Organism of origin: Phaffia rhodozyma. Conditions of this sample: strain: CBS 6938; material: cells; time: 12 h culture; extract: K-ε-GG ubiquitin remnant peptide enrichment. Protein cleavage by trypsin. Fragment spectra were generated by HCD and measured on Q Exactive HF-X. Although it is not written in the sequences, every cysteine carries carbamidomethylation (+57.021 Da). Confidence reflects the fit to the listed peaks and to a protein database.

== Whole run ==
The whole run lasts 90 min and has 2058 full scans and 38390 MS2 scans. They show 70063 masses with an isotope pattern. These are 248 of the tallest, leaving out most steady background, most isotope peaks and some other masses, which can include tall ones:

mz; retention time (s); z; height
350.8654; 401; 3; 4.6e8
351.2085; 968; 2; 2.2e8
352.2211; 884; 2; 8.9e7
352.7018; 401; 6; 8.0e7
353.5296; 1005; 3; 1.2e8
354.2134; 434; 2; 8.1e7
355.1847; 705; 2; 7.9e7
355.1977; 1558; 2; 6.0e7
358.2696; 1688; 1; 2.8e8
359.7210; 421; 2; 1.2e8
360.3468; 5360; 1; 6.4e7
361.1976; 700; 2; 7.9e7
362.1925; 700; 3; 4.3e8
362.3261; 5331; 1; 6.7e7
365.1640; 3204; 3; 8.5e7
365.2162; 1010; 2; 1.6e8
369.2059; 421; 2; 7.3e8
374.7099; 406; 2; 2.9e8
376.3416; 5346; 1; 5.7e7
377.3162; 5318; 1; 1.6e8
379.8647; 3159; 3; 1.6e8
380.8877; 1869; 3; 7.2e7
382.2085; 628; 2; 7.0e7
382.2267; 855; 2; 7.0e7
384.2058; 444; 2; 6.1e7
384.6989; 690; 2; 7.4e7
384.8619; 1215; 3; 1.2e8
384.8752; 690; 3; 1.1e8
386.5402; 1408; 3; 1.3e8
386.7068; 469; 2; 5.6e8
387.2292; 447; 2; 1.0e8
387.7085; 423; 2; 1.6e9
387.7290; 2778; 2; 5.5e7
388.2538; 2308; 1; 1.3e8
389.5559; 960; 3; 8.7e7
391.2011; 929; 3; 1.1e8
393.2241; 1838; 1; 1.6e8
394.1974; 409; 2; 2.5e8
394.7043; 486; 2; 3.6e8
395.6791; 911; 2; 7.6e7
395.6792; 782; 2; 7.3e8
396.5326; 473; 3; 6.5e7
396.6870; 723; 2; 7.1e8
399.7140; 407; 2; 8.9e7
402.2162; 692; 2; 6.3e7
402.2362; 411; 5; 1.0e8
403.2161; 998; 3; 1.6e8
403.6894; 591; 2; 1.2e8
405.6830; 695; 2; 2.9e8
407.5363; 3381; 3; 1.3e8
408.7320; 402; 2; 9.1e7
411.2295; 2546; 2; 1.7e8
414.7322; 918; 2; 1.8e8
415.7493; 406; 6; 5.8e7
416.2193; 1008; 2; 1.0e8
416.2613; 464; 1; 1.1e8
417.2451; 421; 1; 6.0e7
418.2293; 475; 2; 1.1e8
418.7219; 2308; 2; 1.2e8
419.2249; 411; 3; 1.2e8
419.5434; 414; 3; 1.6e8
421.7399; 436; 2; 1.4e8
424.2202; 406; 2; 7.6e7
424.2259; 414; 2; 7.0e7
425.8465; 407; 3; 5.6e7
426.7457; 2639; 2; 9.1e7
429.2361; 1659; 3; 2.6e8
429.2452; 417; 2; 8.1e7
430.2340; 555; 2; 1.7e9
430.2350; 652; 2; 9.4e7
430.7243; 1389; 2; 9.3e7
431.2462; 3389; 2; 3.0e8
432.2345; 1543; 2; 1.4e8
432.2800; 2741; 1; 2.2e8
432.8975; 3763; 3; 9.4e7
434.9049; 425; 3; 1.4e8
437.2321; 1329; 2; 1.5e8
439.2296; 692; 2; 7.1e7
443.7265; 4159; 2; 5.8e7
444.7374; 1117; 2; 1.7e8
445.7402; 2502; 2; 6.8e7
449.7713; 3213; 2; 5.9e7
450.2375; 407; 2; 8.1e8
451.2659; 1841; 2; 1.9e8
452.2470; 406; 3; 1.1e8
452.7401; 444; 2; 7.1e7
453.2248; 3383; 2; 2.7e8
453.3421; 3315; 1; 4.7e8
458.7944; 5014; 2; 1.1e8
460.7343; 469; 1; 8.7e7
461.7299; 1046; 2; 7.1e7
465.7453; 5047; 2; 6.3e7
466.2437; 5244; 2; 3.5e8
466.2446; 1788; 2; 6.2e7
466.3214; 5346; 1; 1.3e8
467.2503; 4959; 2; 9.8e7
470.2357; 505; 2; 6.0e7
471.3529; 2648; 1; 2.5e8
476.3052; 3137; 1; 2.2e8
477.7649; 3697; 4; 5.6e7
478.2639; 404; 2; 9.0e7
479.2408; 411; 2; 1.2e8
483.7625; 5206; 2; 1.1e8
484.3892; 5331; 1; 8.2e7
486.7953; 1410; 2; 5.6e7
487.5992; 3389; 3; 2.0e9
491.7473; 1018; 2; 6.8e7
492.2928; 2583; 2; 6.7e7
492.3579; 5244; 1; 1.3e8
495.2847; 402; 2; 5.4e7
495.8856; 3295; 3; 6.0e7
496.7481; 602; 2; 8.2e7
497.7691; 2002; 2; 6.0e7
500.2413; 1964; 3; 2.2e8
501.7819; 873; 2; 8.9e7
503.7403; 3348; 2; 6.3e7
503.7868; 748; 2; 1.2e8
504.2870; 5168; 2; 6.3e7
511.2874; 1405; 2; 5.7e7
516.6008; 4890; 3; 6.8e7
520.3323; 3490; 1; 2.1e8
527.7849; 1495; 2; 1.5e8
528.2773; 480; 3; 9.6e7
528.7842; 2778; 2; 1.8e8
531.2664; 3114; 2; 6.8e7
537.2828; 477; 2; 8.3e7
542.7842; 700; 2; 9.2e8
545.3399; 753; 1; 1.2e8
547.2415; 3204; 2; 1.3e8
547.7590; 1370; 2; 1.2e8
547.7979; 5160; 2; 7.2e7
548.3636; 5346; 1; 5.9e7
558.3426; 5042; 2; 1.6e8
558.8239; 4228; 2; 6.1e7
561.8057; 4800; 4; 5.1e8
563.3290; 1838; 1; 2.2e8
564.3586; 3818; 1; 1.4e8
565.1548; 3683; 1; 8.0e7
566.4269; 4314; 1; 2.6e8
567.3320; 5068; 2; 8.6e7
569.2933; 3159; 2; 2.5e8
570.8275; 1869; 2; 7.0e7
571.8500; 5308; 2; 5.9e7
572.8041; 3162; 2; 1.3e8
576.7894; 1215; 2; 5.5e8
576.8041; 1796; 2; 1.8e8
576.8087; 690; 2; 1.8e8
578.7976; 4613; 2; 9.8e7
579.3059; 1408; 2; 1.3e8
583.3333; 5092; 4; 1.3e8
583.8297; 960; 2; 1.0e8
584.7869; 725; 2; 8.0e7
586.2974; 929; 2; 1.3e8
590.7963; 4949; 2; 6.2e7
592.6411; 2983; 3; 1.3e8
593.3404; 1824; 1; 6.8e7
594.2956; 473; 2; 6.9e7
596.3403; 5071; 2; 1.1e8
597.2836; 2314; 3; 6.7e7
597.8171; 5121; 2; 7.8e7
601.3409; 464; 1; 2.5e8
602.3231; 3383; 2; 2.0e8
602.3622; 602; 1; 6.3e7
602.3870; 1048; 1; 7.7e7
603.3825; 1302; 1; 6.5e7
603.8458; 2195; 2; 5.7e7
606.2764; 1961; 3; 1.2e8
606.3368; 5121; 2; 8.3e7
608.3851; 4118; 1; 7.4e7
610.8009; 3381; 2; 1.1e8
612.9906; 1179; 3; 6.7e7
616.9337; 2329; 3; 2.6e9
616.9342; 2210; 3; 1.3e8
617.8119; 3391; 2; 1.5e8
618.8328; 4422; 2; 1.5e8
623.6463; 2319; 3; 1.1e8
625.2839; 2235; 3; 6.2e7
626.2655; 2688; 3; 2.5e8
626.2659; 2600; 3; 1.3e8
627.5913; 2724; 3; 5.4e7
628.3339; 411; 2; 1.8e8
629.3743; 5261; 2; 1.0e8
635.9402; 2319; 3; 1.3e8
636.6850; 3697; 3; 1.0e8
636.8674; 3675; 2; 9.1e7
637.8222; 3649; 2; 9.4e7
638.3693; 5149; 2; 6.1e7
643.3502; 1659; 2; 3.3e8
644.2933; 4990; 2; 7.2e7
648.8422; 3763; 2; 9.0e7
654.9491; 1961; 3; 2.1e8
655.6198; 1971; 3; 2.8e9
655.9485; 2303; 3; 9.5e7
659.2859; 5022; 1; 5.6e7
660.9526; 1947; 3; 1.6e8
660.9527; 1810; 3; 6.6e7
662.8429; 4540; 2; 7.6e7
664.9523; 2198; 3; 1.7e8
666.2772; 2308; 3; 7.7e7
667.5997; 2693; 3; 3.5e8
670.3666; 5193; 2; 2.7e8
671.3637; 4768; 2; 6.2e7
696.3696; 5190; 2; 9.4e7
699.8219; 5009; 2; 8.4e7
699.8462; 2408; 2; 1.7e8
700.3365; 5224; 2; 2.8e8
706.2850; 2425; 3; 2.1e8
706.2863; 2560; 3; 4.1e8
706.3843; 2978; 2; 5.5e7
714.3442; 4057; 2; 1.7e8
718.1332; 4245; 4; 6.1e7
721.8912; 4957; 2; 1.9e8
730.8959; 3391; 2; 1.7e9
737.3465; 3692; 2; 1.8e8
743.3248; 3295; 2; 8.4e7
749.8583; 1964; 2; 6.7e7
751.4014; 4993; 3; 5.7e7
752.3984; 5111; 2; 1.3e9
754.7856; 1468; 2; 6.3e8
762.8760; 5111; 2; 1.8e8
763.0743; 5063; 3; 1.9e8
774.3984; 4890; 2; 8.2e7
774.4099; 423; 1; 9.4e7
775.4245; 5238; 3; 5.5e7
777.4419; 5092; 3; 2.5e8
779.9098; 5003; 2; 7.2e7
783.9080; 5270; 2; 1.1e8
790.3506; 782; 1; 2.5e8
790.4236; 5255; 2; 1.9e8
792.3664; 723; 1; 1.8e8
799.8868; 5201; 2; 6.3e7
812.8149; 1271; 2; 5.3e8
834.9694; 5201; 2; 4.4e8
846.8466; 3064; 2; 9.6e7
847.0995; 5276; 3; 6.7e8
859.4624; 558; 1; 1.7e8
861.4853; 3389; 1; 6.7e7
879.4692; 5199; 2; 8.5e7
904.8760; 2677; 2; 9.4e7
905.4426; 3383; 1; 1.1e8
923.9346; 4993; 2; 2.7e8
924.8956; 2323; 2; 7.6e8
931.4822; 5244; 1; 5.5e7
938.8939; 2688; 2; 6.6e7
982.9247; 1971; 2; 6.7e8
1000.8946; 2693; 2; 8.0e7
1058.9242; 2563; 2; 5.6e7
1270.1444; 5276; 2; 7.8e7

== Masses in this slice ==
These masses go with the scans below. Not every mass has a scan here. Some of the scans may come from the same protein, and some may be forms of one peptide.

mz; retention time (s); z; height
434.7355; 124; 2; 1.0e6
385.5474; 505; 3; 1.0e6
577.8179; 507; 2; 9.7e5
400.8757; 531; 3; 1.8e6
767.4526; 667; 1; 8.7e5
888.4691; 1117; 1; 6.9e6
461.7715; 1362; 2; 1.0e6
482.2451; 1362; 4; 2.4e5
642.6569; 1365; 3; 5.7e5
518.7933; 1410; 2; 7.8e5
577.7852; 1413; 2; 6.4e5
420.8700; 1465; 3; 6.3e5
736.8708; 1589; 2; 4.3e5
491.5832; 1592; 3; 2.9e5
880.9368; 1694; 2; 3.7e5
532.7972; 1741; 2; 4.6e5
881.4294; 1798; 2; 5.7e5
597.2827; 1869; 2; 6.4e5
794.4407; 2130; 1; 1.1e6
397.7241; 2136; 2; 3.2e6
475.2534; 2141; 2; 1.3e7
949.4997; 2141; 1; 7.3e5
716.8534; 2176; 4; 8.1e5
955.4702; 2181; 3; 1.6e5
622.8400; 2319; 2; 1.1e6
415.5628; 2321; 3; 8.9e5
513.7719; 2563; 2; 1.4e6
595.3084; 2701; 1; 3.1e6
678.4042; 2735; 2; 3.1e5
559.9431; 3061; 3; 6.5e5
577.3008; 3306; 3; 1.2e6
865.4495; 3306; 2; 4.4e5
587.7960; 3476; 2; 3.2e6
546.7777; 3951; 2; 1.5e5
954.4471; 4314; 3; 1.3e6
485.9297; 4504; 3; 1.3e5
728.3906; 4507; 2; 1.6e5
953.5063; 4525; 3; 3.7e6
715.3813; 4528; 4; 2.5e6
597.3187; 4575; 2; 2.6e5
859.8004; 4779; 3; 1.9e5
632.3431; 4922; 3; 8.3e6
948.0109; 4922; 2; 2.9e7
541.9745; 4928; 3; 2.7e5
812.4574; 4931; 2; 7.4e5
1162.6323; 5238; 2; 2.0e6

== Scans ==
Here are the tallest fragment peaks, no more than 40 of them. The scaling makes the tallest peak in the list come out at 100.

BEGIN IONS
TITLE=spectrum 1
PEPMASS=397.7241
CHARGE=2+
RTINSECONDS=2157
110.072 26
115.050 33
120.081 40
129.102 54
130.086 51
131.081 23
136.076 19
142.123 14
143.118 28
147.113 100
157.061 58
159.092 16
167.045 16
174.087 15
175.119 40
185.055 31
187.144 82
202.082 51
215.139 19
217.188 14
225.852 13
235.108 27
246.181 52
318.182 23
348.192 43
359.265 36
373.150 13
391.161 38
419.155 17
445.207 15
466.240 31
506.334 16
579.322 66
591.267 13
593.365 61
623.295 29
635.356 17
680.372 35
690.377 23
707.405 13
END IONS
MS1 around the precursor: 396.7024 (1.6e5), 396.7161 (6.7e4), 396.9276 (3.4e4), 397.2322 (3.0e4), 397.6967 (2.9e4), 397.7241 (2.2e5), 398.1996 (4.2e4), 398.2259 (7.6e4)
Peak identities:
mz,ion
147.113,y_1
246.181,y_2
359.265,y_3
506.334,y_4
593.365,y_5
707.405,y_6
202.082,b_2
129.102,y_1-H2O
130.086,y_1-NH3
690.377,y_6-NH3
185.055,b_2-NH3
419.155,b_4-NH3
174.087,a_2
348.192,int. SFL
120.081,immonium F
Candidate sequences: {"SNSFLVK": 0.99}

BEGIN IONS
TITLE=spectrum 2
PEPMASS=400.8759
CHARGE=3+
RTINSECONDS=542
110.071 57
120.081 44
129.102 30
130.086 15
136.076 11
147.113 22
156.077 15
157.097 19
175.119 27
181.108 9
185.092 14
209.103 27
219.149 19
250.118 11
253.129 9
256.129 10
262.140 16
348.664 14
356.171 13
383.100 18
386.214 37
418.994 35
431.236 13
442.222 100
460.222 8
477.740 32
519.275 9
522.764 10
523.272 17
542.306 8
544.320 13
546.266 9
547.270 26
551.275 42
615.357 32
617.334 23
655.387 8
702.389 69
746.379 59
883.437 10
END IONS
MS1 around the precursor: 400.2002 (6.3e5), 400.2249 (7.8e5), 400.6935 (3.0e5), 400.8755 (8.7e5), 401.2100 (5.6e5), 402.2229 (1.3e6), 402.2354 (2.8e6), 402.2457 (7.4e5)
Peak identities:
mz,ion
175.119,y_1
617.334,y_4
746.379,y_5
883.437,y_6
442.222,y_6++
477.740,y_7++
551.275,y_8++
219.149,a_2
181.108,int. AH-CO
209.103,int. AH
356.171,int. FAH
110.071,immonium H
120.081,immonium F
Candidate sequences: {"VFAHEEK[+114.0429]AR": 0.99}

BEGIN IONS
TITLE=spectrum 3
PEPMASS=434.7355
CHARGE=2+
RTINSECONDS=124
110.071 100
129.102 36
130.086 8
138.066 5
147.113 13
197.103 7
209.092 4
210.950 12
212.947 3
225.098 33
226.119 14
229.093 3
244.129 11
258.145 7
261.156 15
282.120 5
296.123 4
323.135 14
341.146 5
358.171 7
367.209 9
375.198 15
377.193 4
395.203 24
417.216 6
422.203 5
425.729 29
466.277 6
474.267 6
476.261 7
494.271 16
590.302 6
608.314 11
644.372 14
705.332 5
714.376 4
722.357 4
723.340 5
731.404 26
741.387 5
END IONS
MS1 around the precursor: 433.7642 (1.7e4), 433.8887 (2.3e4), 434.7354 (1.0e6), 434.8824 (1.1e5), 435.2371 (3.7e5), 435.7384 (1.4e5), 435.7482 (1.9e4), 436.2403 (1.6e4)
Peak identities:
mz,ion
147.113,y_1
261.156,y_2
375.198,y_3
474.267,y_4
644.372,y_6
731.404,y_7
225.098,b_2
282.120,b_3
395.203,b_4
494.271,b_5
608.314,b_6
722.357,b_7
129.102,y_1-H2O
130.086,y_1-NH3
244.129,y_2-NH3
358.171,y_3-NH3
714.376,y_7-NH3
377.193,b_4-H2O
476.261,b_5-H2O
590.302,b_6-H2O
705.332,b_7-NH3
197.103,a_2
367.209,a_4
466.277,a_5
425.729,p-H2O++
229.093,int. NN
258.145,int. SGL
110.071,immonium H
Candidate sequences: {"HSGLVNNK": 0.99}

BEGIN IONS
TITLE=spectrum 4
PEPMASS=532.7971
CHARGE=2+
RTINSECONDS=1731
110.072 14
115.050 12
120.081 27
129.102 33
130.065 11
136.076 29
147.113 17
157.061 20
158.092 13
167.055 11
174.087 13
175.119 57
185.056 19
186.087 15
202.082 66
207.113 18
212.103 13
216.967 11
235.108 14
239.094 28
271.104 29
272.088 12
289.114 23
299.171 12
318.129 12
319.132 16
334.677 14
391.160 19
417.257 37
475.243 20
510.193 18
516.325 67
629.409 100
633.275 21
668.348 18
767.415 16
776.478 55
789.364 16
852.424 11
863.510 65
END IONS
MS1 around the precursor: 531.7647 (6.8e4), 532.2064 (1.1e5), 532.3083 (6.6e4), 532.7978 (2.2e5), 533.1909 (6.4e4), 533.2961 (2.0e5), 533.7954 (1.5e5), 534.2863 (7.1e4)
Relative to scan 1, the neutral mass is about 270.15 Da heavier. The peaks in common include that scan's b_2. Moved by the same mass: that scan's y_1 to 417.257 (y_2 here), y_2 to 516.325 (y_3 here), y_3 to 629.409 (y_4 here), y_4 to 776.478 (y_5 here), y_5 to 863.510 (y_6 here).
Peak identities:
mz,ion
175.119,y_1
417.257,y_2
516.325,y_3
629.409,y_4
776.478,y_5
863.510,y_6
202.082,b_2
289.114,b_3
158.092,y_1-NH3
185.056,b_2-NH3
271.104,b_3-H2O
272.088,b_3-NH3
174.087,a_2
207.113,int. SF-CO
235.108,int. SF
120.081,immonium F
Candidate sequences: {"SNSFLVK[+114.0429]R": 0.99}

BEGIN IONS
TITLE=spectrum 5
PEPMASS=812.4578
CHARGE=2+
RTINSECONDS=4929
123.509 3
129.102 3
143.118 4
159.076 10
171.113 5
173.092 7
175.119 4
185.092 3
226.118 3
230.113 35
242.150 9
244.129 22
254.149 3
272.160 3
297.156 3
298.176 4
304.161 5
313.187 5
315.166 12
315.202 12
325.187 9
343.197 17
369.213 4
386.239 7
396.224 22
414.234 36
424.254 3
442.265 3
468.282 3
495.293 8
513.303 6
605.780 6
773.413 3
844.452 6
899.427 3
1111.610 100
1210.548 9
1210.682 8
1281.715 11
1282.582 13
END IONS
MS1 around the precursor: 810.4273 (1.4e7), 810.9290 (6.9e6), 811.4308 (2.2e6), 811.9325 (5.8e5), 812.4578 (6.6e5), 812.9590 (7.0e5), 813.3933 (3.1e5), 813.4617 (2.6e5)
Peak identities:
mz,ion
175.119,y_1
304.161,y_2
773.413,y_7
844.452,y_8
1111.610,y_11
1210.682,y_12
1281.715,y_13
173.092,b_2
244.129,b_3
343.197,b_4
414.234,b_5
513.303,b_6
226.118,b_3-H2O
325.187,b_4-H2O
396.224,b_5-H2O
495.293,b_6-H2O
315.202,a_4
386.239,a_5
143.118,int. AV-CO
171.113,int. AV
242.150,int. AAV
313.187,int. AAVA
Candidate sequences: {"TAAVAVPAVAAVAVEER": 0.99}

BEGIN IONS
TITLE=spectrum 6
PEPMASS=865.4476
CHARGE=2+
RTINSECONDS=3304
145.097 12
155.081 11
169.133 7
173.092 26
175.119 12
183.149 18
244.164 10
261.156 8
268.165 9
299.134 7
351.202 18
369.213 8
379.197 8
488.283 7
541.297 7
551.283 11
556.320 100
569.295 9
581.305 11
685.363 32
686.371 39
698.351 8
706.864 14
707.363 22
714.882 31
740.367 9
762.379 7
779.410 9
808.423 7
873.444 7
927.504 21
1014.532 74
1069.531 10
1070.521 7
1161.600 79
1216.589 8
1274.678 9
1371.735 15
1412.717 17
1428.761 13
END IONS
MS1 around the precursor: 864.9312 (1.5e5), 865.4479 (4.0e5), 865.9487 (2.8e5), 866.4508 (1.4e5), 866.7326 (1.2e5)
Peak identities:
mz,ion
175.119,y_1
556.320,y_5
685.363,y_6
927.504,y_7
1014.532,y_8
1161.600,y_9
581.305,y_9++
1274.678,y_10
1371.735,y_11
686.371,y_11++
1428.761,y_12
714.882,y_12++
779.410,y_13++
173.092,b_2
569.295,b_6
155.081,b_2-H2O
551.283,b_6-H2O
698.351,b_7-H2O
145.097,a_2
541.297,a_6
268.165,int. GPI
Candidate sequences: {"TAEGPIFSK[+114.0429]EPGNLR": 0.99}

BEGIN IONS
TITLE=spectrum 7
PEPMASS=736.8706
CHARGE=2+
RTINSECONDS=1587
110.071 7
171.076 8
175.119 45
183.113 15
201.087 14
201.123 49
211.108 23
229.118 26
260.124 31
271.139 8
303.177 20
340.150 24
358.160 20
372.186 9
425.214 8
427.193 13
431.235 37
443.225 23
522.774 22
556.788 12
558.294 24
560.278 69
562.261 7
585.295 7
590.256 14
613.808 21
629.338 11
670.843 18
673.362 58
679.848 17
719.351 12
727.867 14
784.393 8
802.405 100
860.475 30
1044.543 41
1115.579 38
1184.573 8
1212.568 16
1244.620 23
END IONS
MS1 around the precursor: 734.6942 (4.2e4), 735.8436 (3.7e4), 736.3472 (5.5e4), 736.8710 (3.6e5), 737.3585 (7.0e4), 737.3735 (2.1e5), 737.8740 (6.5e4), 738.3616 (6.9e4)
Peak identities:
mz,ion
175.119,y_1
303.177,y_2
431.235,y_3
560.278,y_4
673.362,y_5
802.405,y_6
1044.543,y_7
522.774,y_7++
1115.579,y_8
558.294,y_8++
1244.620,y_9
229.118,b_2
358.160,b_3
784.393,y_6-H2O
613.808,y_9-H2O++
211.108,b_2-H2O
340.150,b_3-H2O
201.123,a_2
727.867,p-H2O++
201.087,int. EA
372.186,int. K[+114.0429]E
425.214,int. EAK[+114.0429]-H2O
443.225,int. EAK[+114.0429]
Candidate sequences: {"EVEAK[+114.0429]EIEQQR": 0.99}

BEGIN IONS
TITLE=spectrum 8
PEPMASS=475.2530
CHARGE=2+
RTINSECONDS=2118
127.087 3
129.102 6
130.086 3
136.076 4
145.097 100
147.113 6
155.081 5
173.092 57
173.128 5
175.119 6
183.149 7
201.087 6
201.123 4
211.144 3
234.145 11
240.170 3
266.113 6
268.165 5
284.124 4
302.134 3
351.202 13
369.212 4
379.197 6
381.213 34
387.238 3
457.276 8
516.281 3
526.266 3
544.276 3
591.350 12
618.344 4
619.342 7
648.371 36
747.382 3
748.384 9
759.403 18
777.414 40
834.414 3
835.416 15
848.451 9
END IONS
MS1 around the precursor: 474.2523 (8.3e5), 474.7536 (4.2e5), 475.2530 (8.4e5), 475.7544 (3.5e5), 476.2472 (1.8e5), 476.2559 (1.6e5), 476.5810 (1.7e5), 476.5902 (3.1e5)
Relative to scan 6, the neutral mass is about 780.39 Da lighter. Recurring here: scan 6's b_2. Shifted by that mass: scan 6's y_7 to 147.113 (y_1 here), y_8 to 234.145 (y_2 here), y_9 to 381.213 (y_3 here), y_11 to 591.350 (y_5 here), y_12 to 648.371 (y_6 here).
Peak identities:
mz,ion
147.113,y_1
234.145,y_2
381.213,y_3
591.350,y_5
648.371,y_6
777.414,y_7
848.451,y_8
173.092,b_2
302.134,b_3
129.102,y_1-H2O
130.086,y_1-NH3
759.403,y_7-H2O
155.081,b_2-H2O
284.124,b_3-H2O
145.097,a_2
183.149,int. PI-CO
201.087,int. AE
211.144,int. PI
268.165,int. GPI
Candidate sequences: {"TAEGPIFSK": 0.99}

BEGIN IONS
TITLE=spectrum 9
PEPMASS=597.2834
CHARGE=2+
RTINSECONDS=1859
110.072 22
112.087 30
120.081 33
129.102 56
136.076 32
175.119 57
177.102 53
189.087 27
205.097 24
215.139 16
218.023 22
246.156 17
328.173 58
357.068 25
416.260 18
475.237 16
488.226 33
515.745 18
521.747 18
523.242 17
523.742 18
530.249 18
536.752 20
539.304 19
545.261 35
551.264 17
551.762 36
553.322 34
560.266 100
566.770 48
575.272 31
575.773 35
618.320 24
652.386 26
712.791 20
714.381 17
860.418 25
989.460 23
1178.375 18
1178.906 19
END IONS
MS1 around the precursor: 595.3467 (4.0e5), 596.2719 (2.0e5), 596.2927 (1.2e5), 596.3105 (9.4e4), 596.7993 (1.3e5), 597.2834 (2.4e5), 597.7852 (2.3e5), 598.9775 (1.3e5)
Peak identities:
mz,ion
175.119,y_1
416.260,y_3
618.320,y_5
860.418,y_7
989.460,y_8
205.097,b_2
177.102,a_2
112.087,immonium R-NH3
120.081,immonium F
Candidate sequences: {"GFENQSDLQR": 0.98}

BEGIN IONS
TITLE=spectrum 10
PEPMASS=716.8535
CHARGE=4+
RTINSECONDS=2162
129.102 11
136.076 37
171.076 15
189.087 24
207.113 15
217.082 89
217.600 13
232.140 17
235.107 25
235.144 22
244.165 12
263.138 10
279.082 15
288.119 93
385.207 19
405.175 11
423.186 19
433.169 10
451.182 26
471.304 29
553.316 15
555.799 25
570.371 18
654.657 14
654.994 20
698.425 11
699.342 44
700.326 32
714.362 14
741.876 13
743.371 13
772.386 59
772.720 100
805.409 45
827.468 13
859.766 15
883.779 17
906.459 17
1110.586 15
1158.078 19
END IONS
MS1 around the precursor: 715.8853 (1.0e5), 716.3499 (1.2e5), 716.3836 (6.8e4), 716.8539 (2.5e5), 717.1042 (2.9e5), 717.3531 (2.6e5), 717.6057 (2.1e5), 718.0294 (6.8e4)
Peak identities:
mz,ion
244.165,y_2
471.304,y_4
570.371,y_5
698.425,y_6
827.468,y_7
1110.586,y_10
555.799,y_10++
741.876,y_13++
906.459,y_16++
714.362,y_18+++
743.371,y_19+++
1158.078,y_20++
772.386,y_20+++
805.409,y_21+++
859.766,y_22+++
217.082,b_2
288.119,b_3
451.182,b_4
129.102,y_1-H2O
433.169,b_4-H2O
189.087,a_2
423.186,a_4
207.113,int. AY-CO
235.107,int. AY
235.144,int. YV-CO
263.138,int. YV
136.076,immonium Y
772.720,y_20+++ isotope
Candidate sequences: {"TDAYVSSSK[+114.0429]TEVKDEPADEQVARPK": 0.99}

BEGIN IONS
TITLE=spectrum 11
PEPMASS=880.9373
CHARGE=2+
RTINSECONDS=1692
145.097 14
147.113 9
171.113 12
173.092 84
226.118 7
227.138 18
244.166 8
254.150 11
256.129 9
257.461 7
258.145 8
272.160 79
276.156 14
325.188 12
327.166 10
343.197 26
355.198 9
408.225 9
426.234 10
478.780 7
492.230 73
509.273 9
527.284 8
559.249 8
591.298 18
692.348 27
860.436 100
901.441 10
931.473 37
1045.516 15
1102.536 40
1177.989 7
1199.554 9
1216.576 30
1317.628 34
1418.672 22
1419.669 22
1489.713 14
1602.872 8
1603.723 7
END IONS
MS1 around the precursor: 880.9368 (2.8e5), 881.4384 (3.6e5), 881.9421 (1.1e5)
Peak identities:
mz,ion
147.113,y_1
276.156,y_2
492.230,y_4
591.298,y_5
692.348,y_6
860.436,y_8
931.473,y_9
1045.516,y_10
1102.536,y_11
1216.576,y_12
1317.628,y_13
1418.672,y_14
1489.713,y_15
173.092,b_2
272.160,b_3
343.197,b_4
901.441,b_10
258.145,y_2-H2O
1199.554,y_12-NH3
254.150,b_3-H2O
325.188,b_4-H2O
426.234,b_5-H2O
527.284,b_6-H2O
145.097,a_2
244.166,a_3
171.113,int. AV
1419.669,y_14 isotope
Candidate sequences: {"TAVATTNGNAPATVSEEK": 0.99}

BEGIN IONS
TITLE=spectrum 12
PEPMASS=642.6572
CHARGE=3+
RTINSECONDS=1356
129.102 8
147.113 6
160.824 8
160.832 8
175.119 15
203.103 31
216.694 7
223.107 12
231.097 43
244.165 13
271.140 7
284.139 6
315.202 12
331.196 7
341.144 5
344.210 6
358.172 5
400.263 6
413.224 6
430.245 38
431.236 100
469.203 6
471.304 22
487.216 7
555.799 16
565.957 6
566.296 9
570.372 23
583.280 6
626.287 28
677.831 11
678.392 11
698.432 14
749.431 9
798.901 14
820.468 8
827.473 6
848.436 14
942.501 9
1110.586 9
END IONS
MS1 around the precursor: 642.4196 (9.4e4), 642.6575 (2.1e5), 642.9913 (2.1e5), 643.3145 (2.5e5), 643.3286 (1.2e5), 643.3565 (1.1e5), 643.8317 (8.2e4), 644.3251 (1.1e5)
Compared with scan 10, this peptide measures about 938.44 Da lighter. Recurring here: scan 10's y_2, y_4, y_5, y_6, y_7, y_10 and y_10++.
Peak identities:
mz,ion
147.113,y_1
244.165,y_2
400.263,y_3
471.304,y_4
570.372,y_5
698.432,y_6
827.473,y_7
942.501,y_8
1110.586,y_10
555.799,y_10++
677.831,y_12++
798.901,y_13++
848.436,y_14++
565.957,y_14+++
231.097,b_2
129.102,y_1-H2O
203.103,a_2
358.172,int. K[+114.0429]D
469.203,int. K[+114.0429]DE-H2O
487.216,int. K[+114.0429]DE
566.296,y_14+++ isotope
Candidate sequences: {"TEVK[+114.0429]DEPADEQVARPK": 0.99}

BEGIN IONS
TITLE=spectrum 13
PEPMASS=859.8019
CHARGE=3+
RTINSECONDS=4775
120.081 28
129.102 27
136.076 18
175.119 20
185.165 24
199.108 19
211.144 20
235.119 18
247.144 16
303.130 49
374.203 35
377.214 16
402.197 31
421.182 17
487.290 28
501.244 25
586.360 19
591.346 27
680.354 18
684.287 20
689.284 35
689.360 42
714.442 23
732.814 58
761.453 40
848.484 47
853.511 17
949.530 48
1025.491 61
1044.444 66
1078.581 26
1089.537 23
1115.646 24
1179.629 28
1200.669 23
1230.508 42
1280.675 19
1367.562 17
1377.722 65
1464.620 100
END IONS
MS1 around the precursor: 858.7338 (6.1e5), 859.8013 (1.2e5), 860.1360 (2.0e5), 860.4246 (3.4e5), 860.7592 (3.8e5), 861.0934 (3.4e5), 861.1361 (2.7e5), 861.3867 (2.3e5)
Peak identities:
mz,ion
175.119,y_1
377.214,y_3
591.346,y_5
761.453,y_7
848.484,y_8
949.530,y_9
1078.581,y_10
1179.629,y_11
1280.675,y_12
1377.722,y_13
689.360,y_13++
1200.669,b_10
680.354,y_13-H2O++
185.165,a_2
120.081,immonium F
Candidate sequences: {"LVNNK[+114.0429]TVFVAPTTETSGLTLTTR": 0.90}

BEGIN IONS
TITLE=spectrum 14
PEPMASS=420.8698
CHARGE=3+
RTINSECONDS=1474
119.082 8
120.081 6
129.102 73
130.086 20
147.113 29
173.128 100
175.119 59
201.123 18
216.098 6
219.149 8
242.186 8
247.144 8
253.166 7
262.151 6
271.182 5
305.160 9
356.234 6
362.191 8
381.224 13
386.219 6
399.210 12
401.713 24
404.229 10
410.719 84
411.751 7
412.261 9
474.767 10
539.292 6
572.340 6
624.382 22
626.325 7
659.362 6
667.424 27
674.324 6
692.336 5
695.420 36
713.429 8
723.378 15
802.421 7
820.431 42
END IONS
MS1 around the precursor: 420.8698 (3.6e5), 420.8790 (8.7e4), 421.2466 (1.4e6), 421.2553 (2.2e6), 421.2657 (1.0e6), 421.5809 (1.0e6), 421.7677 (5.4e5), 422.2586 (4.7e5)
Peak identities:
mz,ion
175.119,y_1
262.151,y_2
399.210,y_3
659.362,y_5
120.081,immonium F
Candidate sequences: {"TQNEEFIHSR": 0.90}
Likely co-fragmented peptide: SLIKPPSSAPHK, 3+, precursor 421.25. Ions: y_1 147.113, b_2 201.123, y_3 381.224, y_5 539.292, y_6 626.325, y_7 723.378, y_8 820.431

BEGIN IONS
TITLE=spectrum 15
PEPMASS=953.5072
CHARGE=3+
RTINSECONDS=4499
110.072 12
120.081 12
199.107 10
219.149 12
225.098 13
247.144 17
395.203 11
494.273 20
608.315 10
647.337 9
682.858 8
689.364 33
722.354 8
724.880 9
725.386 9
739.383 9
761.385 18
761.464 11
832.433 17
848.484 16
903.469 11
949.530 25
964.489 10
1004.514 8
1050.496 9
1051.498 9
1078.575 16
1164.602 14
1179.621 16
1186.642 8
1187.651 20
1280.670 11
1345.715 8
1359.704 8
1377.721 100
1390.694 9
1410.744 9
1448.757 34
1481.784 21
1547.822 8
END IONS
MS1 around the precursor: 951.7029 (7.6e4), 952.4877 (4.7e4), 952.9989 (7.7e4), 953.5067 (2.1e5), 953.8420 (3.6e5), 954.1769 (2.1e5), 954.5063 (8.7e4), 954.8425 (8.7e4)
Compared with scan 13, this peptide measures about 281.12 Da heavier. The peaks in common include that scan's y_8, y_9, y_10, y_11, y_12, y_13 and y_13++. Moved by the same mass: that scan's b_10 to 1481.784 (b_13 here).
Peak identities:
mz,ion
848.484,y_8
949.530,y_9
1078.575,y_10
1179.621,y_11
1280.670,y_12
1377.721,y_13
689.364,y_13++
1448.757,y_14
724.880,y_14++
1547.822,y_15
225.098,b_2
395.203,b_4
494.273,b_5
608.315,b_6
722.354,b_7
964.489,b_8
1164.602,b_10
1410.744,b_12
1481.784,b_13
1359.704,y_13-H2O
647.337,b_11-H2O++
199.107,int. PT
219.149,int. VF-CO
247.144,int. VF
110.072,immonium H
120.081,immonium F
725.386,y_14++ isotope
Candidate sequences: {"HSGLVNNK[+114.0429]TVFVAPTTETSGLTLTTR": 0.99}

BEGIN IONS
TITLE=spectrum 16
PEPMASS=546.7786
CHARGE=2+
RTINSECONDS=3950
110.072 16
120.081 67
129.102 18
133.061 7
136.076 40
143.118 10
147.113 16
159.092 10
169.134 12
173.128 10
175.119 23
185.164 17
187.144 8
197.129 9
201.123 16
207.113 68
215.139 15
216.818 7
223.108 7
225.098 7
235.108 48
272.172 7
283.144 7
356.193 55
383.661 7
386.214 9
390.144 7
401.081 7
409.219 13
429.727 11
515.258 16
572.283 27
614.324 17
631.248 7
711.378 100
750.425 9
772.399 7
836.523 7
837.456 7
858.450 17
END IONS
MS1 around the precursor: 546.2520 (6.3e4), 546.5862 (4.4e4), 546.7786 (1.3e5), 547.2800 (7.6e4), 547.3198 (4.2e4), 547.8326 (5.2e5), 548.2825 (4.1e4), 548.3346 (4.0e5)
Peak identities:
mz,ion
175.119,y_1
272.172,y_2
386.214,y_3
515.258,y_4
614.324,y_5
711.378,y_6
356.193,y_6++
858.450,y_7
429.727,y_7++
235.108,b_2
207.113,a_2
169.134,int. PV-CO
197.129,int. PV
120.081,immonium F
Candidate sequences: {"SFFPVENPR": 0.99}

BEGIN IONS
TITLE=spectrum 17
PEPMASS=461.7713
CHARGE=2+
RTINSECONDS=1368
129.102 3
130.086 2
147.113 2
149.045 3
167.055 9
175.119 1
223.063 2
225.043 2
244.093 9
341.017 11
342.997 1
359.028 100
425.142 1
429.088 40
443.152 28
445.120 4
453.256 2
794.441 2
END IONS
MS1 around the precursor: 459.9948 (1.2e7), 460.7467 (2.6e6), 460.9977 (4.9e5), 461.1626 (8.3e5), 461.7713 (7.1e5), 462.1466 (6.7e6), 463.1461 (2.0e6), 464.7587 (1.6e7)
Peak identities:
mz,ion
147.113,y_1
794.441,y_7
129.102,y_1-H2O
130.086,y_1-NH3
453.256,p-NH3++
Candidate sequences: {"KSNSFLVK": 0.90}

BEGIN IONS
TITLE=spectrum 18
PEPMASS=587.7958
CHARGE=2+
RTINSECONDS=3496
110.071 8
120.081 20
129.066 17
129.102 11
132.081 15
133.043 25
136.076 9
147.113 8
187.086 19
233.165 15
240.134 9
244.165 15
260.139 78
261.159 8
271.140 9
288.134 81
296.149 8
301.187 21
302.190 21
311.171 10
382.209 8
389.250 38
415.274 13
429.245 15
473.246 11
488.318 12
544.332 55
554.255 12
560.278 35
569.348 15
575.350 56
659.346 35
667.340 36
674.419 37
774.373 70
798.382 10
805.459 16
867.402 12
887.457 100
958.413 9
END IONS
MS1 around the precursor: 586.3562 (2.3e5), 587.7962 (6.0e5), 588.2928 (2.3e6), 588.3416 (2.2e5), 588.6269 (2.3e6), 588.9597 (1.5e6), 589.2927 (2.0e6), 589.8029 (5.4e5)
Peak identities:
mz,ion
473.246,y_5
560.278,y_6
659.346,y_7
774.373,y_8
887.457,y_9
288.134,b_2
260.139,a_2
Candidate sequences: {"TWIDVSGSGPR": 0.99}

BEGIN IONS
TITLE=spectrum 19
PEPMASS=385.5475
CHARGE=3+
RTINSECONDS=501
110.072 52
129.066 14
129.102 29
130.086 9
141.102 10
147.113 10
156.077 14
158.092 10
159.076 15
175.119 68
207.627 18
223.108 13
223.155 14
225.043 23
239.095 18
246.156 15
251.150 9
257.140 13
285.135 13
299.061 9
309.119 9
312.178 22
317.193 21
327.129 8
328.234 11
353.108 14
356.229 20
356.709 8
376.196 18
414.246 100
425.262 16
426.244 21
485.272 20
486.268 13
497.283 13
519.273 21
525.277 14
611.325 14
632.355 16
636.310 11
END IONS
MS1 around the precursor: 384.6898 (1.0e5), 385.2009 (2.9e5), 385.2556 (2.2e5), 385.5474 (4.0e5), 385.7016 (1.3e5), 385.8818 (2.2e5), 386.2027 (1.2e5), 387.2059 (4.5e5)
Peak identities:
mz,ion
175.119,y_1
246.156,y_2
317.193,y_3
414.246,y_4
207.627,y_4++
356.229,b_2
485.272,b_3
158.092,y_1-NH3
525.277,y_5-NH3
328.234,a_2
Candidate sequences: {"K[+114.0429]LEQQPAAR": 0.99}

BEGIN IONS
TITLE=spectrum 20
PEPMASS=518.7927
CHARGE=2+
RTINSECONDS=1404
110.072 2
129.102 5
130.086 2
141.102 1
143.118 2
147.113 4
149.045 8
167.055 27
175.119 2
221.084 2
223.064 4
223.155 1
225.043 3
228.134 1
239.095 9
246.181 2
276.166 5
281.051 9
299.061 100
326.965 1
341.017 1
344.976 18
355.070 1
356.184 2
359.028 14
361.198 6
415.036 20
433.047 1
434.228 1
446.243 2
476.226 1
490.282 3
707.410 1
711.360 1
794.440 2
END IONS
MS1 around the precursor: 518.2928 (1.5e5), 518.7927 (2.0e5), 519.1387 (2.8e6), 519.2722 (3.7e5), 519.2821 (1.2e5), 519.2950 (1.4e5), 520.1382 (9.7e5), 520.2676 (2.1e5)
Relative to scan 1, the neutral mass is about 242.14 Da heavier. The peaks in common include scan 1's y_1, y_2 and y_6.
Peak identities:
mz,ion
147.113,y_1
246.181,y_2
707.410,y_6
794.440,y_7
129.102,y_1-H2O
130.086,y_1-NH3
Candidate sequences: {"K[+114.0429]SNSFLVK": 0.90}

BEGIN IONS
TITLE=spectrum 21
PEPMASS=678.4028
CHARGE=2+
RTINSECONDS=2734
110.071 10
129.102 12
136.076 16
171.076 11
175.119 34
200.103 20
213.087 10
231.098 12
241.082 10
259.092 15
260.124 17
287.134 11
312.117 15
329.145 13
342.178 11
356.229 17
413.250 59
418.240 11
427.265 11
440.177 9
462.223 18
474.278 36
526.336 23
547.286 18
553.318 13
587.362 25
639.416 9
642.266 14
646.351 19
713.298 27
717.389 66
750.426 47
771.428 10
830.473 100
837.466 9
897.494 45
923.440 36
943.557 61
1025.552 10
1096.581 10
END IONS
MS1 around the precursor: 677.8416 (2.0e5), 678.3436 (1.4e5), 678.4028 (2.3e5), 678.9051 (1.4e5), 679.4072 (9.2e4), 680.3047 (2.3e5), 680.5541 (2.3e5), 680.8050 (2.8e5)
Peak identities:
mz,ion
175.119,y_1
418.240,y_4
547.286,y_5
646.351,y_6
717.389,y_7
830.473,y_8
943.557,y_9
413.250,b_3
526.336,b_4
639.416,b_5
213.087,int. ET-H2O
231.098,int. ET
356.229,int. K[+114.0429]I
427.265,int. AK[+114.0429]I
Candidate sequences: {"VAK[+114.0429]IIAVETAAR": 0.99}

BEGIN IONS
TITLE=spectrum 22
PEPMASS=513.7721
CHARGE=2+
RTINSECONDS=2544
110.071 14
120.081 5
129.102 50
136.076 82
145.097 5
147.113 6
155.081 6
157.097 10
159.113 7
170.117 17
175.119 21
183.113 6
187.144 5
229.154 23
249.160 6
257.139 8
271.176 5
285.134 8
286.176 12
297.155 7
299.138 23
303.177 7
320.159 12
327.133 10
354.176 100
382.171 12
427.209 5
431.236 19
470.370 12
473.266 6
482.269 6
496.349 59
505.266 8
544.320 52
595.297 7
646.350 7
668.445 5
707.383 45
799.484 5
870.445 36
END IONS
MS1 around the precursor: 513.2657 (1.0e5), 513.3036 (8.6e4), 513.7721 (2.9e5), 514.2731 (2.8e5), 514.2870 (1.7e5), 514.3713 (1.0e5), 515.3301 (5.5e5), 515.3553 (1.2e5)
Peak identities:
mz,ion
175.119,y_1
303.177,y_2
431.236,y_3
544.320,y_4
707.383,y_5
870.445,y_6
157.097,b_2
320.159,b_3
427.209,y_6-NH3++
129.102,a_2
299.138,int. YY-CO
327.133,int. YY
136.076,immonium Y
Candidate sequences: {"GVYYLQQR": 0.99}

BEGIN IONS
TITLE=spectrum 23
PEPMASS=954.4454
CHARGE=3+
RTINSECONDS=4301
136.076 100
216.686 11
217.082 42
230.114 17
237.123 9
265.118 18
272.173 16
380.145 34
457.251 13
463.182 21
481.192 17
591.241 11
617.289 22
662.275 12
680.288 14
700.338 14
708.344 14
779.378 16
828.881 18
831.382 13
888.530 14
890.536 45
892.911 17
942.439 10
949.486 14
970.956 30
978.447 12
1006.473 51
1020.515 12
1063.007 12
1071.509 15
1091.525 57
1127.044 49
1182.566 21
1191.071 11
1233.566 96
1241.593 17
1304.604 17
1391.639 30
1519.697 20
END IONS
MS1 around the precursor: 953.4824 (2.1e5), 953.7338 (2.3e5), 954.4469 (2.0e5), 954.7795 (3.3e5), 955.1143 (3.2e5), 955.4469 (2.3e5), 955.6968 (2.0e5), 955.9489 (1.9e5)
Peak identities:
mz,ion
272.173,y_2
457.251,y_4
700.338,y_6
831.382,y_7
1233.566,y_11
617.289,y_11++
1304.604,y_12
1391.639,y_13
1519.697,y_14
828.881,y_15++
892.911,y_17++
970.956,y_19++
1006.473,y_20++
1063.007,y_21++
1091.525,y_22++
1127.044,y_23++
1191.071,y_24++
1241.593,y_25++
217.082,b_2
380.145,b_3
481.192,b_4
680.288,b_6
978.447,b_10
942.439,b_20++
1182.566,y_24-NH3++
463.182,b_4-H2O
591.241,b_5-H2O
662.275,b_6-H2O
230.114,int. TQ
237.123,int. YT-CO
265.118,int. YT
136.076,immonium Y
Candidate sequences: {"TDYTQAGIAGVGAHQSAPGTFMNENAPR": 0.99}

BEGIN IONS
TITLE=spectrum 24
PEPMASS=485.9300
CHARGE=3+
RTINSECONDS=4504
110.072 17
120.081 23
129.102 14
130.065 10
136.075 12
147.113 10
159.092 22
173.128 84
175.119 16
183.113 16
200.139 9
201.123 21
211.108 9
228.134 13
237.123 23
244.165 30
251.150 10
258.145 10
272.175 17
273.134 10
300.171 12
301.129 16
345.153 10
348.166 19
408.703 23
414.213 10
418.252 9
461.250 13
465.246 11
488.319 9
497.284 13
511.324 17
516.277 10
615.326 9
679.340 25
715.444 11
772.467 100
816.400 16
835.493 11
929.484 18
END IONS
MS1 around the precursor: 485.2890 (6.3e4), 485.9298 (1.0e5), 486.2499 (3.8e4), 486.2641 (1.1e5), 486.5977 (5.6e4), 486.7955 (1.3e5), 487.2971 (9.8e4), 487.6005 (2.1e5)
Peak identities:
mz,ion
147.113,y_1
244.165,y_2
516.277,y_5
679.340,y_6
816.400,y_7
408.703,y_7++
929.484,y_8
465.246,y_8++
228.134,b_2
414.213,b_3
129.102,y_1-H2O
211.108,b_2-NH3
200.139,a_2
110.072,immonium H
136.075,immonium Y
159.092,immonium W
Candidate sequences: {"LNWILHYGQSPK": 0.99}
Likely co-fragmented peptide: SLGGGLSILR, 2+, precursor 486.80. Ions: y_1 175.119, b_2 201.123, b_3 258.145, y_4 488.319, y_7 715.444, y_8 772.467

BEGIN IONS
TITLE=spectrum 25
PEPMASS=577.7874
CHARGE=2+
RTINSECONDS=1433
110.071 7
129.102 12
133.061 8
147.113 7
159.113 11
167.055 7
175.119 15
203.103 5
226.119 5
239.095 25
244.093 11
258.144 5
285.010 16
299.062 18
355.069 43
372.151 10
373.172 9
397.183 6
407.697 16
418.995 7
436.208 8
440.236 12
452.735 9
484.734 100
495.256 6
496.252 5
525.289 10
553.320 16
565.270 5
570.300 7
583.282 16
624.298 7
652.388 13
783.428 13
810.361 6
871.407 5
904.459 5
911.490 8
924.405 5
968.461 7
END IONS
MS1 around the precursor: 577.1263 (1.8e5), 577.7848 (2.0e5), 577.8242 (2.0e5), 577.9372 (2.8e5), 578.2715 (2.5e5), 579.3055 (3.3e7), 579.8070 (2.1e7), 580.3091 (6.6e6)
Peak identities:
mz,ion
175.119,y_1
440.236,y_4
553.320,y_5
652.388,y_6
783.428,y_7
911.490,y_8
244.093,b_2
372.151,b_3
110.071,immonium H
Candidate sequences: {"DQQMVIAGHR": 0.90}
Likely co-fragmented peptide: TSAHVSPQNGEESNFK, 3+, precursor 577.94. Ions: y_1 147.113, b_4 397.183, y_4 495.256, b_5 496.252, b_6 583.282, y_5 624.298, y_7 810.361, y_8 924.405

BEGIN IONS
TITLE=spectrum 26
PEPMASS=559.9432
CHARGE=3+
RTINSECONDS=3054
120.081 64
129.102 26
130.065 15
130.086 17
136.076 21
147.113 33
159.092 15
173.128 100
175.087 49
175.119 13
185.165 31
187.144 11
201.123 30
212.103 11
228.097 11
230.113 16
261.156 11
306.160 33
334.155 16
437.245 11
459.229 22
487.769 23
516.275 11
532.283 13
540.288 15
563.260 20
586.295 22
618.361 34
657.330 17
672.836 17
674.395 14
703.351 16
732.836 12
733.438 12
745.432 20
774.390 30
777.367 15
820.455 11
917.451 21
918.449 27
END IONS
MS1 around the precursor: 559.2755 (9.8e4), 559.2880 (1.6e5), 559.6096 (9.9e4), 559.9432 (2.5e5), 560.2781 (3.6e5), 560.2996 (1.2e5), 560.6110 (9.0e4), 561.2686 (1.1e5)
Peak identities:
mz,ion
147.113,y_1
540.288,y_4
703.351,y_5
774.390,y_6
672.836,y_11++
334.155,b_2
563.260,b_4
129.102,y_1-H2O
130.086,y_1-NH3
306.160,a_2
120.081,immonium F
136.076,immonium Y
159.092,immonium W
Candidate sequences: {"FWTQNNIAYHQQK": 0.99}

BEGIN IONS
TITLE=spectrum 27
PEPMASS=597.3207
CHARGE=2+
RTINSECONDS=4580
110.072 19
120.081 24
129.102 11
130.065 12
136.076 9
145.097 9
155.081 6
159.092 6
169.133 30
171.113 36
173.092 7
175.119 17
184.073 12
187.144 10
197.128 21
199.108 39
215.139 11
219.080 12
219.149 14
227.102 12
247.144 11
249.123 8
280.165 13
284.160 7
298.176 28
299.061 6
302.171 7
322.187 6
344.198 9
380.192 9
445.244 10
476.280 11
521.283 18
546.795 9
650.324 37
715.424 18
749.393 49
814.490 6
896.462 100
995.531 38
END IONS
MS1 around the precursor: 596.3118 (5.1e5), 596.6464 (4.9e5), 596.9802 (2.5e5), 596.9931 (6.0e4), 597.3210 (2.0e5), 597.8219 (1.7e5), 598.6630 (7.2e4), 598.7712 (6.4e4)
Peak identities:
mz,ion
175.119,y_1
322.187,y_2
521.283,y_4
650.324,y_5
749.393,y_6
896.462,y_7
995.531,y_8
546.795,y_9++
199.108,b_2
298.176,b_3
445.244,b_4
280.165,b_3-H2O
171.113,a_2
169.133,int. PV-CO
197.128,int. PV
219.149,int. VF-CO
247.144,int. VF
344.198,int. PVF
120.081,immonium F
Candidate sequences: {"TPVFVEQAFR": 0.99}

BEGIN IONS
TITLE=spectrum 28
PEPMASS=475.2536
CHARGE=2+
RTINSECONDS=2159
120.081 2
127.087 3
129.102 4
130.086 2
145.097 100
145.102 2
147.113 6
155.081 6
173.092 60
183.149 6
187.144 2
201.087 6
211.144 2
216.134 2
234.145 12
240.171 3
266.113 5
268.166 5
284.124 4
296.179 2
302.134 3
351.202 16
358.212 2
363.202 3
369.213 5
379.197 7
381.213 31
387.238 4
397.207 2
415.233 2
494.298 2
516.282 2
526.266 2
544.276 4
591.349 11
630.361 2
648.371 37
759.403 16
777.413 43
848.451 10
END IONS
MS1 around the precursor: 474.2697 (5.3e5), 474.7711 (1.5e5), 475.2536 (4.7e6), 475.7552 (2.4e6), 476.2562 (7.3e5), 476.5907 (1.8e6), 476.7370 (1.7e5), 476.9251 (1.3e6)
Same precursor as scan 8. The peaks in common include that scan's b_3, y_1, y_2, y_3, y_5, y_6, y_7 and y_8.
Peak identities:
mz,ion
147.113,y_1
234.145,y_2
381.213,y_3
494.298,y_4
591.349,y_5
296.179,y_5++
648.371,y_6
777.413,y_7
848.451,y_8
173.092,b_2
302.134,b_3
129.102,y_1-H2O
130.086,y_1-NH3
216.134,y_2-H2O
363.202,y_3-H2O
630.361,y_6-H2O
759.403,y_7-H2O
155.081,b_2-H2O
284.124,b_3-H2O
145.097,a_2
183.149,int. PI-CO
201.087,int. AE
211.144,int. PI
268.166,int. GPI
358.212,int. PIF
397.207,int. EGPI
415.233,int. GPIF
120.081,immonium F
Candidate sequences: {"TAEGPIFSK": 0.99}

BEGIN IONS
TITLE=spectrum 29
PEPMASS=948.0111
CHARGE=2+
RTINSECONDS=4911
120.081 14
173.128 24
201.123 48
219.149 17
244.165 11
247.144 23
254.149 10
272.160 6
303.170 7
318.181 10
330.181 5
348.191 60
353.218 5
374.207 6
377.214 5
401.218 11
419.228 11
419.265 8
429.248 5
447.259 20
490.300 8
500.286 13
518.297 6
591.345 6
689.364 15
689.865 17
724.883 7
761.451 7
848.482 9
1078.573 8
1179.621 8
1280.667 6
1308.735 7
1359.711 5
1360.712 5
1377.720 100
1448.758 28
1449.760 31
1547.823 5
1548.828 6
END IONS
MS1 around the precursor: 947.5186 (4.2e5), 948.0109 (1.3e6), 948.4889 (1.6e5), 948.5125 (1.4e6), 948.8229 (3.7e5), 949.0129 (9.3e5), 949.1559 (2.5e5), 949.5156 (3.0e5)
Relative to scan 13, the neutral mass is about 682.38 Da lighter. Recurring here: that scan's y_5, y_7, y_8, y_10, y_11, y_12, y_13 and y_13++. Moved by the same mass: that scan's b_10 to 518.297 (b_5 here).
Peak identities:
mz,ion
377.214,y_3
490.300,y_4
591.345,y_5
761.451,y_7
848.482,y_8
1078.573,y_10
1179.621,y_11
1280.667,y_12
1377.720,y_13
689.364,y_13++
1448.758,y_14
724.883,y_14++
1547.823,y_15
201.123,b_2
348.191,b_3
447.259,b_4
518.297,b_5
1359.711,y_13-H2O
330.181,b_3-H2O
429.248,b_4-H2O
500.286,b_5-H2O
173.128,a_2
419.265,a_4
219.149,int. VF-CO
247.144,int. VF
254.149,int. GLT-H2O
272.160,int. GLT
318.181,int. FVA
120.081,immonium F
689.865,y_13++ isotope
1360.712,y_13-H2O isotope
1449.760,y_14 isotope
1548.828,y_15 isotope
Candidate sequences: {"TVFVAPTTETSGLTLTTR": 0.99}

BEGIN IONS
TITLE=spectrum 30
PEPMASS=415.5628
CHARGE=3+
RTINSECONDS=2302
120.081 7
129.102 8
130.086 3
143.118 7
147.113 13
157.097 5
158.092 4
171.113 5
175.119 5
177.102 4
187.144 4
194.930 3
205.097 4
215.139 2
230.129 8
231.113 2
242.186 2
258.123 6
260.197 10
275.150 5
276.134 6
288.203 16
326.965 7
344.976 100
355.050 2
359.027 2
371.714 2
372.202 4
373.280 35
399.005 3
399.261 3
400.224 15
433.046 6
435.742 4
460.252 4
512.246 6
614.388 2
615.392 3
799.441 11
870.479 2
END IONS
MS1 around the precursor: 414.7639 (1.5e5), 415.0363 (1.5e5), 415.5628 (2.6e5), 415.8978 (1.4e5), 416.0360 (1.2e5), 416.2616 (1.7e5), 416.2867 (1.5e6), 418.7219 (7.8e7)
Peak identities:
mz,ion
175.119,y_1
288.203,y_2
460.252,y_4
799.441,y_6
400.224,y_6++
870.479,y_7
435.742,y_7++
171.113,b_2
158.092,y_1-NH3
143.118,a_2
276.134,int. AGF
512.246,int. PK[+114.0429]GD
120.081,immonium F
Candidate sequences: {"VAGFAPK[+114.0429]GDLR": 0.99}

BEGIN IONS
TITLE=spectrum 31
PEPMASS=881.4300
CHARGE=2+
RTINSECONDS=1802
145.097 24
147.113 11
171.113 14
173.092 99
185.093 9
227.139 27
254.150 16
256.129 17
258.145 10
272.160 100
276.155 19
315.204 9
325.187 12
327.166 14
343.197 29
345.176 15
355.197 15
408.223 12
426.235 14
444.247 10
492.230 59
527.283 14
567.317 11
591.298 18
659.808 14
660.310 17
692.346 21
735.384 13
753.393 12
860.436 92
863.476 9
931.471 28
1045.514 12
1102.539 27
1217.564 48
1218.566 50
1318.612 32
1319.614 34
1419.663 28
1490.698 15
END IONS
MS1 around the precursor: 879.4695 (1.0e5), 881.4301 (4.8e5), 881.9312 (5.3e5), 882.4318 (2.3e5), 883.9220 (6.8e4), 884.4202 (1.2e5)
Against scan 11, this peptide measures about 0.99 Da heavier. Shared peaks include scan 11's y_2, y_4, y_5, y_6, y_8, y_9, y_10 and y_11. Shifted by that mass: scan 11's y_12 to 1217.564, y_13 to 1318.612, y_14 to 1419.663, y_15 to 1490.698.
Peak identities:
mz,ion
147.113,y_1
276.155,y_2
492.230,y_4
591.298,y_5
692.346,y_6
860.436,y_8
931.471,y_9
1045.514,y_10
1102.539,y_11
1217.564,y_12
1318.612,y_13
659.808,y_13++
1419.663,y_14
1490.698,y_15
173.092,b_2
272.160,b_3
343.197,b_4
444.247,b_5
258.145,y_2-H2O
254.150,b_3-H2O
325.187,b_4-H2O
426.235,b_5-H2O
527.283,b_6-H2O
145.097,a_2
315.204,a_4
171.113,int. AV
660.310,y_13++ isotope
1218.566,y_12 isotope
1319.614,y_13 isotope
Candidate sequences: {"TAVATTN[+0.9840]GNAPATVSEEK": 0.99}

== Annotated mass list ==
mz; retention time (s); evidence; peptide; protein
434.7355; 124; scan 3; HSGLVNNK; 60S ribosomal protein L28 (A0A0F7SGH5)
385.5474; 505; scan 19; K[+114.0429]LEQQPAAR; Vacuole protein (A0A0F7SFC4)
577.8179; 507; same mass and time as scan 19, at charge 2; K[+114.0429]LEQQPAAR; Vacuole protein (A0A0F7SFC4)
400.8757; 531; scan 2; VFAHEEK[+114.0429]AR; Uncharacterized protein (A0A0F7SGZ2)
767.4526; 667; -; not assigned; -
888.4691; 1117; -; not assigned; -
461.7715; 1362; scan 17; KSNSFLVK; 60S ribosomal protein L28 (A0A0F7SGH5)
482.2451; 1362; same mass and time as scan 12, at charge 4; TEVK[+114.0429]DEPADEQVARPK; Predicted membrane protein (A0A0F7SQG2)
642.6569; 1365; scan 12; TEVK[+114.0429]DEPADEQVARPK; Predicted membrane protein (A0A0F7SQG2)
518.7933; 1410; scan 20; K[+114.0429]SNSFLVK; 60S ribosomal protein L28 (A0A0F7SGH5)
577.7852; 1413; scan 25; DQQMVIAGHR; Protein (A0A0F7SQ67)
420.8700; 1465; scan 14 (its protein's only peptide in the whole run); TQNEEFIHSR; Predicted signal transduction protein (A0A0F7SEY5) (rests on one peptide)
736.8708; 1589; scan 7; EVEAK[+114.0429]EIEQQR; Uncharacterized protein (A0A0F7SGZ2)
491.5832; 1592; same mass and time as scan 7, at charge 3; EVEAK[+114.0429]EIEQQR; Uncharacterized protein (A0A0F7SGZ2)
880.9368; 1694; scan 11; TAVATTNGNAPATVSEEK; Uncharacterized protein (A0A0F7SGZ2)
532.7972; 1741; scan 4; SNSFLVK[+114.0429]R; 60S ribosomal protein L28 (A0A0F7SGH5)
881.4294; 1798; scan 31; TAVATTN[+0.9840]GNAPATVSEEK; Uncharacterized protein (A0A0F7SGZ2)
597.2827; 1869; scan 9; GFENQSDLQR; Uncharacterized protein (A0A0F7SGZ2)
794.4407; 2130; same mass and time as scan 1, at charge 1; SNSFLVK; 60S ribosomal protein L28 (A0A0F7SGH5)
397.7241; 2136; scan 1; SNSFLVK; 60S ribosomal protein L28 (A0A0F7SGH5)
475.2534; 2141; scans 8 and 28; TAEGPIFSK; 60S ribosomal protein L28 (A0A0F7SGH5)
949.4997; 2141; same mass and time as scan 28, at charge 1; TAEGPIFSK; 60S ribosomal protein L28 (A0A0F7SGH5)
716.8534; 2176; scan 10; TDAYVSSSK[+114.0429]TEVKDEPADEQVARPK; Predicted membrane protein (A0A0F7SQG2)
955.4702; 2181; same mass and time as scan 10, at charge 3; TDAYVSSSK[+114.0429]TEVKDEPADEQVARPK; Predicted membrane protein (A0A0F7SQG2)
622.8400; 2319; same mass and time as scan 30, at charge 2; VAGFAPK[+114.0429]GDLR; Predicted membrane protein (A0A0F7SQG2)
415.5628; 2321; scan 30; VAGFAPK[+114.0429]GDLR; Predicted membrane protein (A0A0F7SQG2)
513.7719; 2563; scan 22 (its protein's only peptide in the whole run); GVYYLQQR; Proteasome assembly chaperone 2 (A0A0F7SPC0) (rests on one peptide)
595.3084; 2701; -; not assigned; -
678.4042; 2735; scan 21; VAK[+114.0429]IIAVETAAR; 60S ribosomal protein L28 (A0A0F7SGH5)
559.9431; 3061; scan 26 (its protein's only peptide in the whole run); FWTQNNIAYHQQK; Uncharacterized protein family UPF0671 (A0A0F7SIY0) (rests on one peptide)
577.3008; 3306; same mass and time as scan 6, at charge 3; TAEGPIFSK[+114.0429]EPGNLR; 60S ribosomal protein L28 (A0A0F7SGH5)
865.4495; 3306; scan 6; TAEGPIFSK[+114.0429]EPGNLR; 60S ribosomal protein L28 (A0A0F7SGH5)
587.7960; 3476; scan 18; TWIDVSGSGPR; Protein (A0A0F7SQ67)
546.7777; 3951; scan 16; SFFPVENPR; 2-hydroxyacyl-CoA lyase (A0A0F7SU98)
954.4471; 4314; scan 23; TDYTQAGIAGVGAHQSAPGTFMNENAPR; Uncharacterized protein (A0A0F7SGZ2)
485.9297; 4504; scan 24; LNWILHYGQSPK; 2-hydroxyacyl-CoA lyase (A0A0F7SU98)
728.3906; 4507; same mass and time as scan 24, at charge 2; LNWILHYGQSPK; 2-hydroxyacyl-CoA lyase (A0A0F7SU98)
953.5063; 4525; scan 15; HSGLVNNK[+114.0429]TVFVAPTTETSGLTLTTR; 60S ribosomal protein L28 (A0A0F7SGH5)
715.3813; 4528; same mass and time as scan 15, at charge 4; HSGLVNNK[+114.0429]TVFVAPTTETSGLTLTTR; 60S ribosomal protein L28 (A0A0F7SGH5)
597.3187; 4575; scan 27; TPVFVEQAFR; 2-hydroxyacyl-CoA lyase (A0A0F7SU98)
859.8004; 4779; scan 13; LVNNK[+114.0429]TVFVAPTTETSGLTLTTR; 60S ribosomal protein L28 (A0A0F7SGH5)
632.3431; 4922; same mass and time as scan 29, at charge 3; TVFVAPTTETSGLTLTTR; 60S ribosomal protein L28 (A0A0F7SGH5)
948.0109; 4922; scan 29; TVFVAPTTETSGLTLTTR; 60S ribosomal protein L28 (A0A0F7SGH5)
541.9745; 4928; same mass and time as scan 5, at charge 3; TAAVAVPAVAAVAVEER; Uncharacterized protein (A0A0F7SGZ2)
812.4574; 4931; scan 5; TAAVAVPAVAAVAVEER; Uncharacterized protein (A0A0F7SGZ2)
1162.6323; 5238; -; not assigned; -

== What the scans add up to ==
- Scans 1, 3, 4, 6, 8, 13, 15, 17, 20, 21, 28 and 29: 10 peptides of 60S ribosomal protein L28 (A0A0F7SGH5, Phaffia rhodozyma). These scans cover residues 12-35, 42-67 and 94-105 of its 152 residues.
- Scans 2, 5, 7, 9, 11, 23 and 31: 6 peptides of Uncharacterized protein (A0A0F7SGZ2, Phaffia rhodozyma). These scans cover residues 69-86, 385-393, 402-412, 425-451 and 457-484 of its 688 residues.
- Scans 10, 12 and 30: 3 peptides of Predicted membrane protein (A0A0F7SQG2, Phaffia rhodozyma). These scans cover residues 44-68 and 415-425 of its 429 residues.
- Scans 16, 24 and 27: 3 peptides of 2-hydroxyacyl-CoA lyase (A0A0F7SU98, Phaffia rhodozyma). These scans cover residues 136-145, 272-283 and 404-412 of its 580 residues.
- Scans 18 and 25: 2 peptides of Protein (A0A0F7SQ67, Phaffia rhodozyma). These scans cover residues 377-387 and 395-404 of its 479 residues.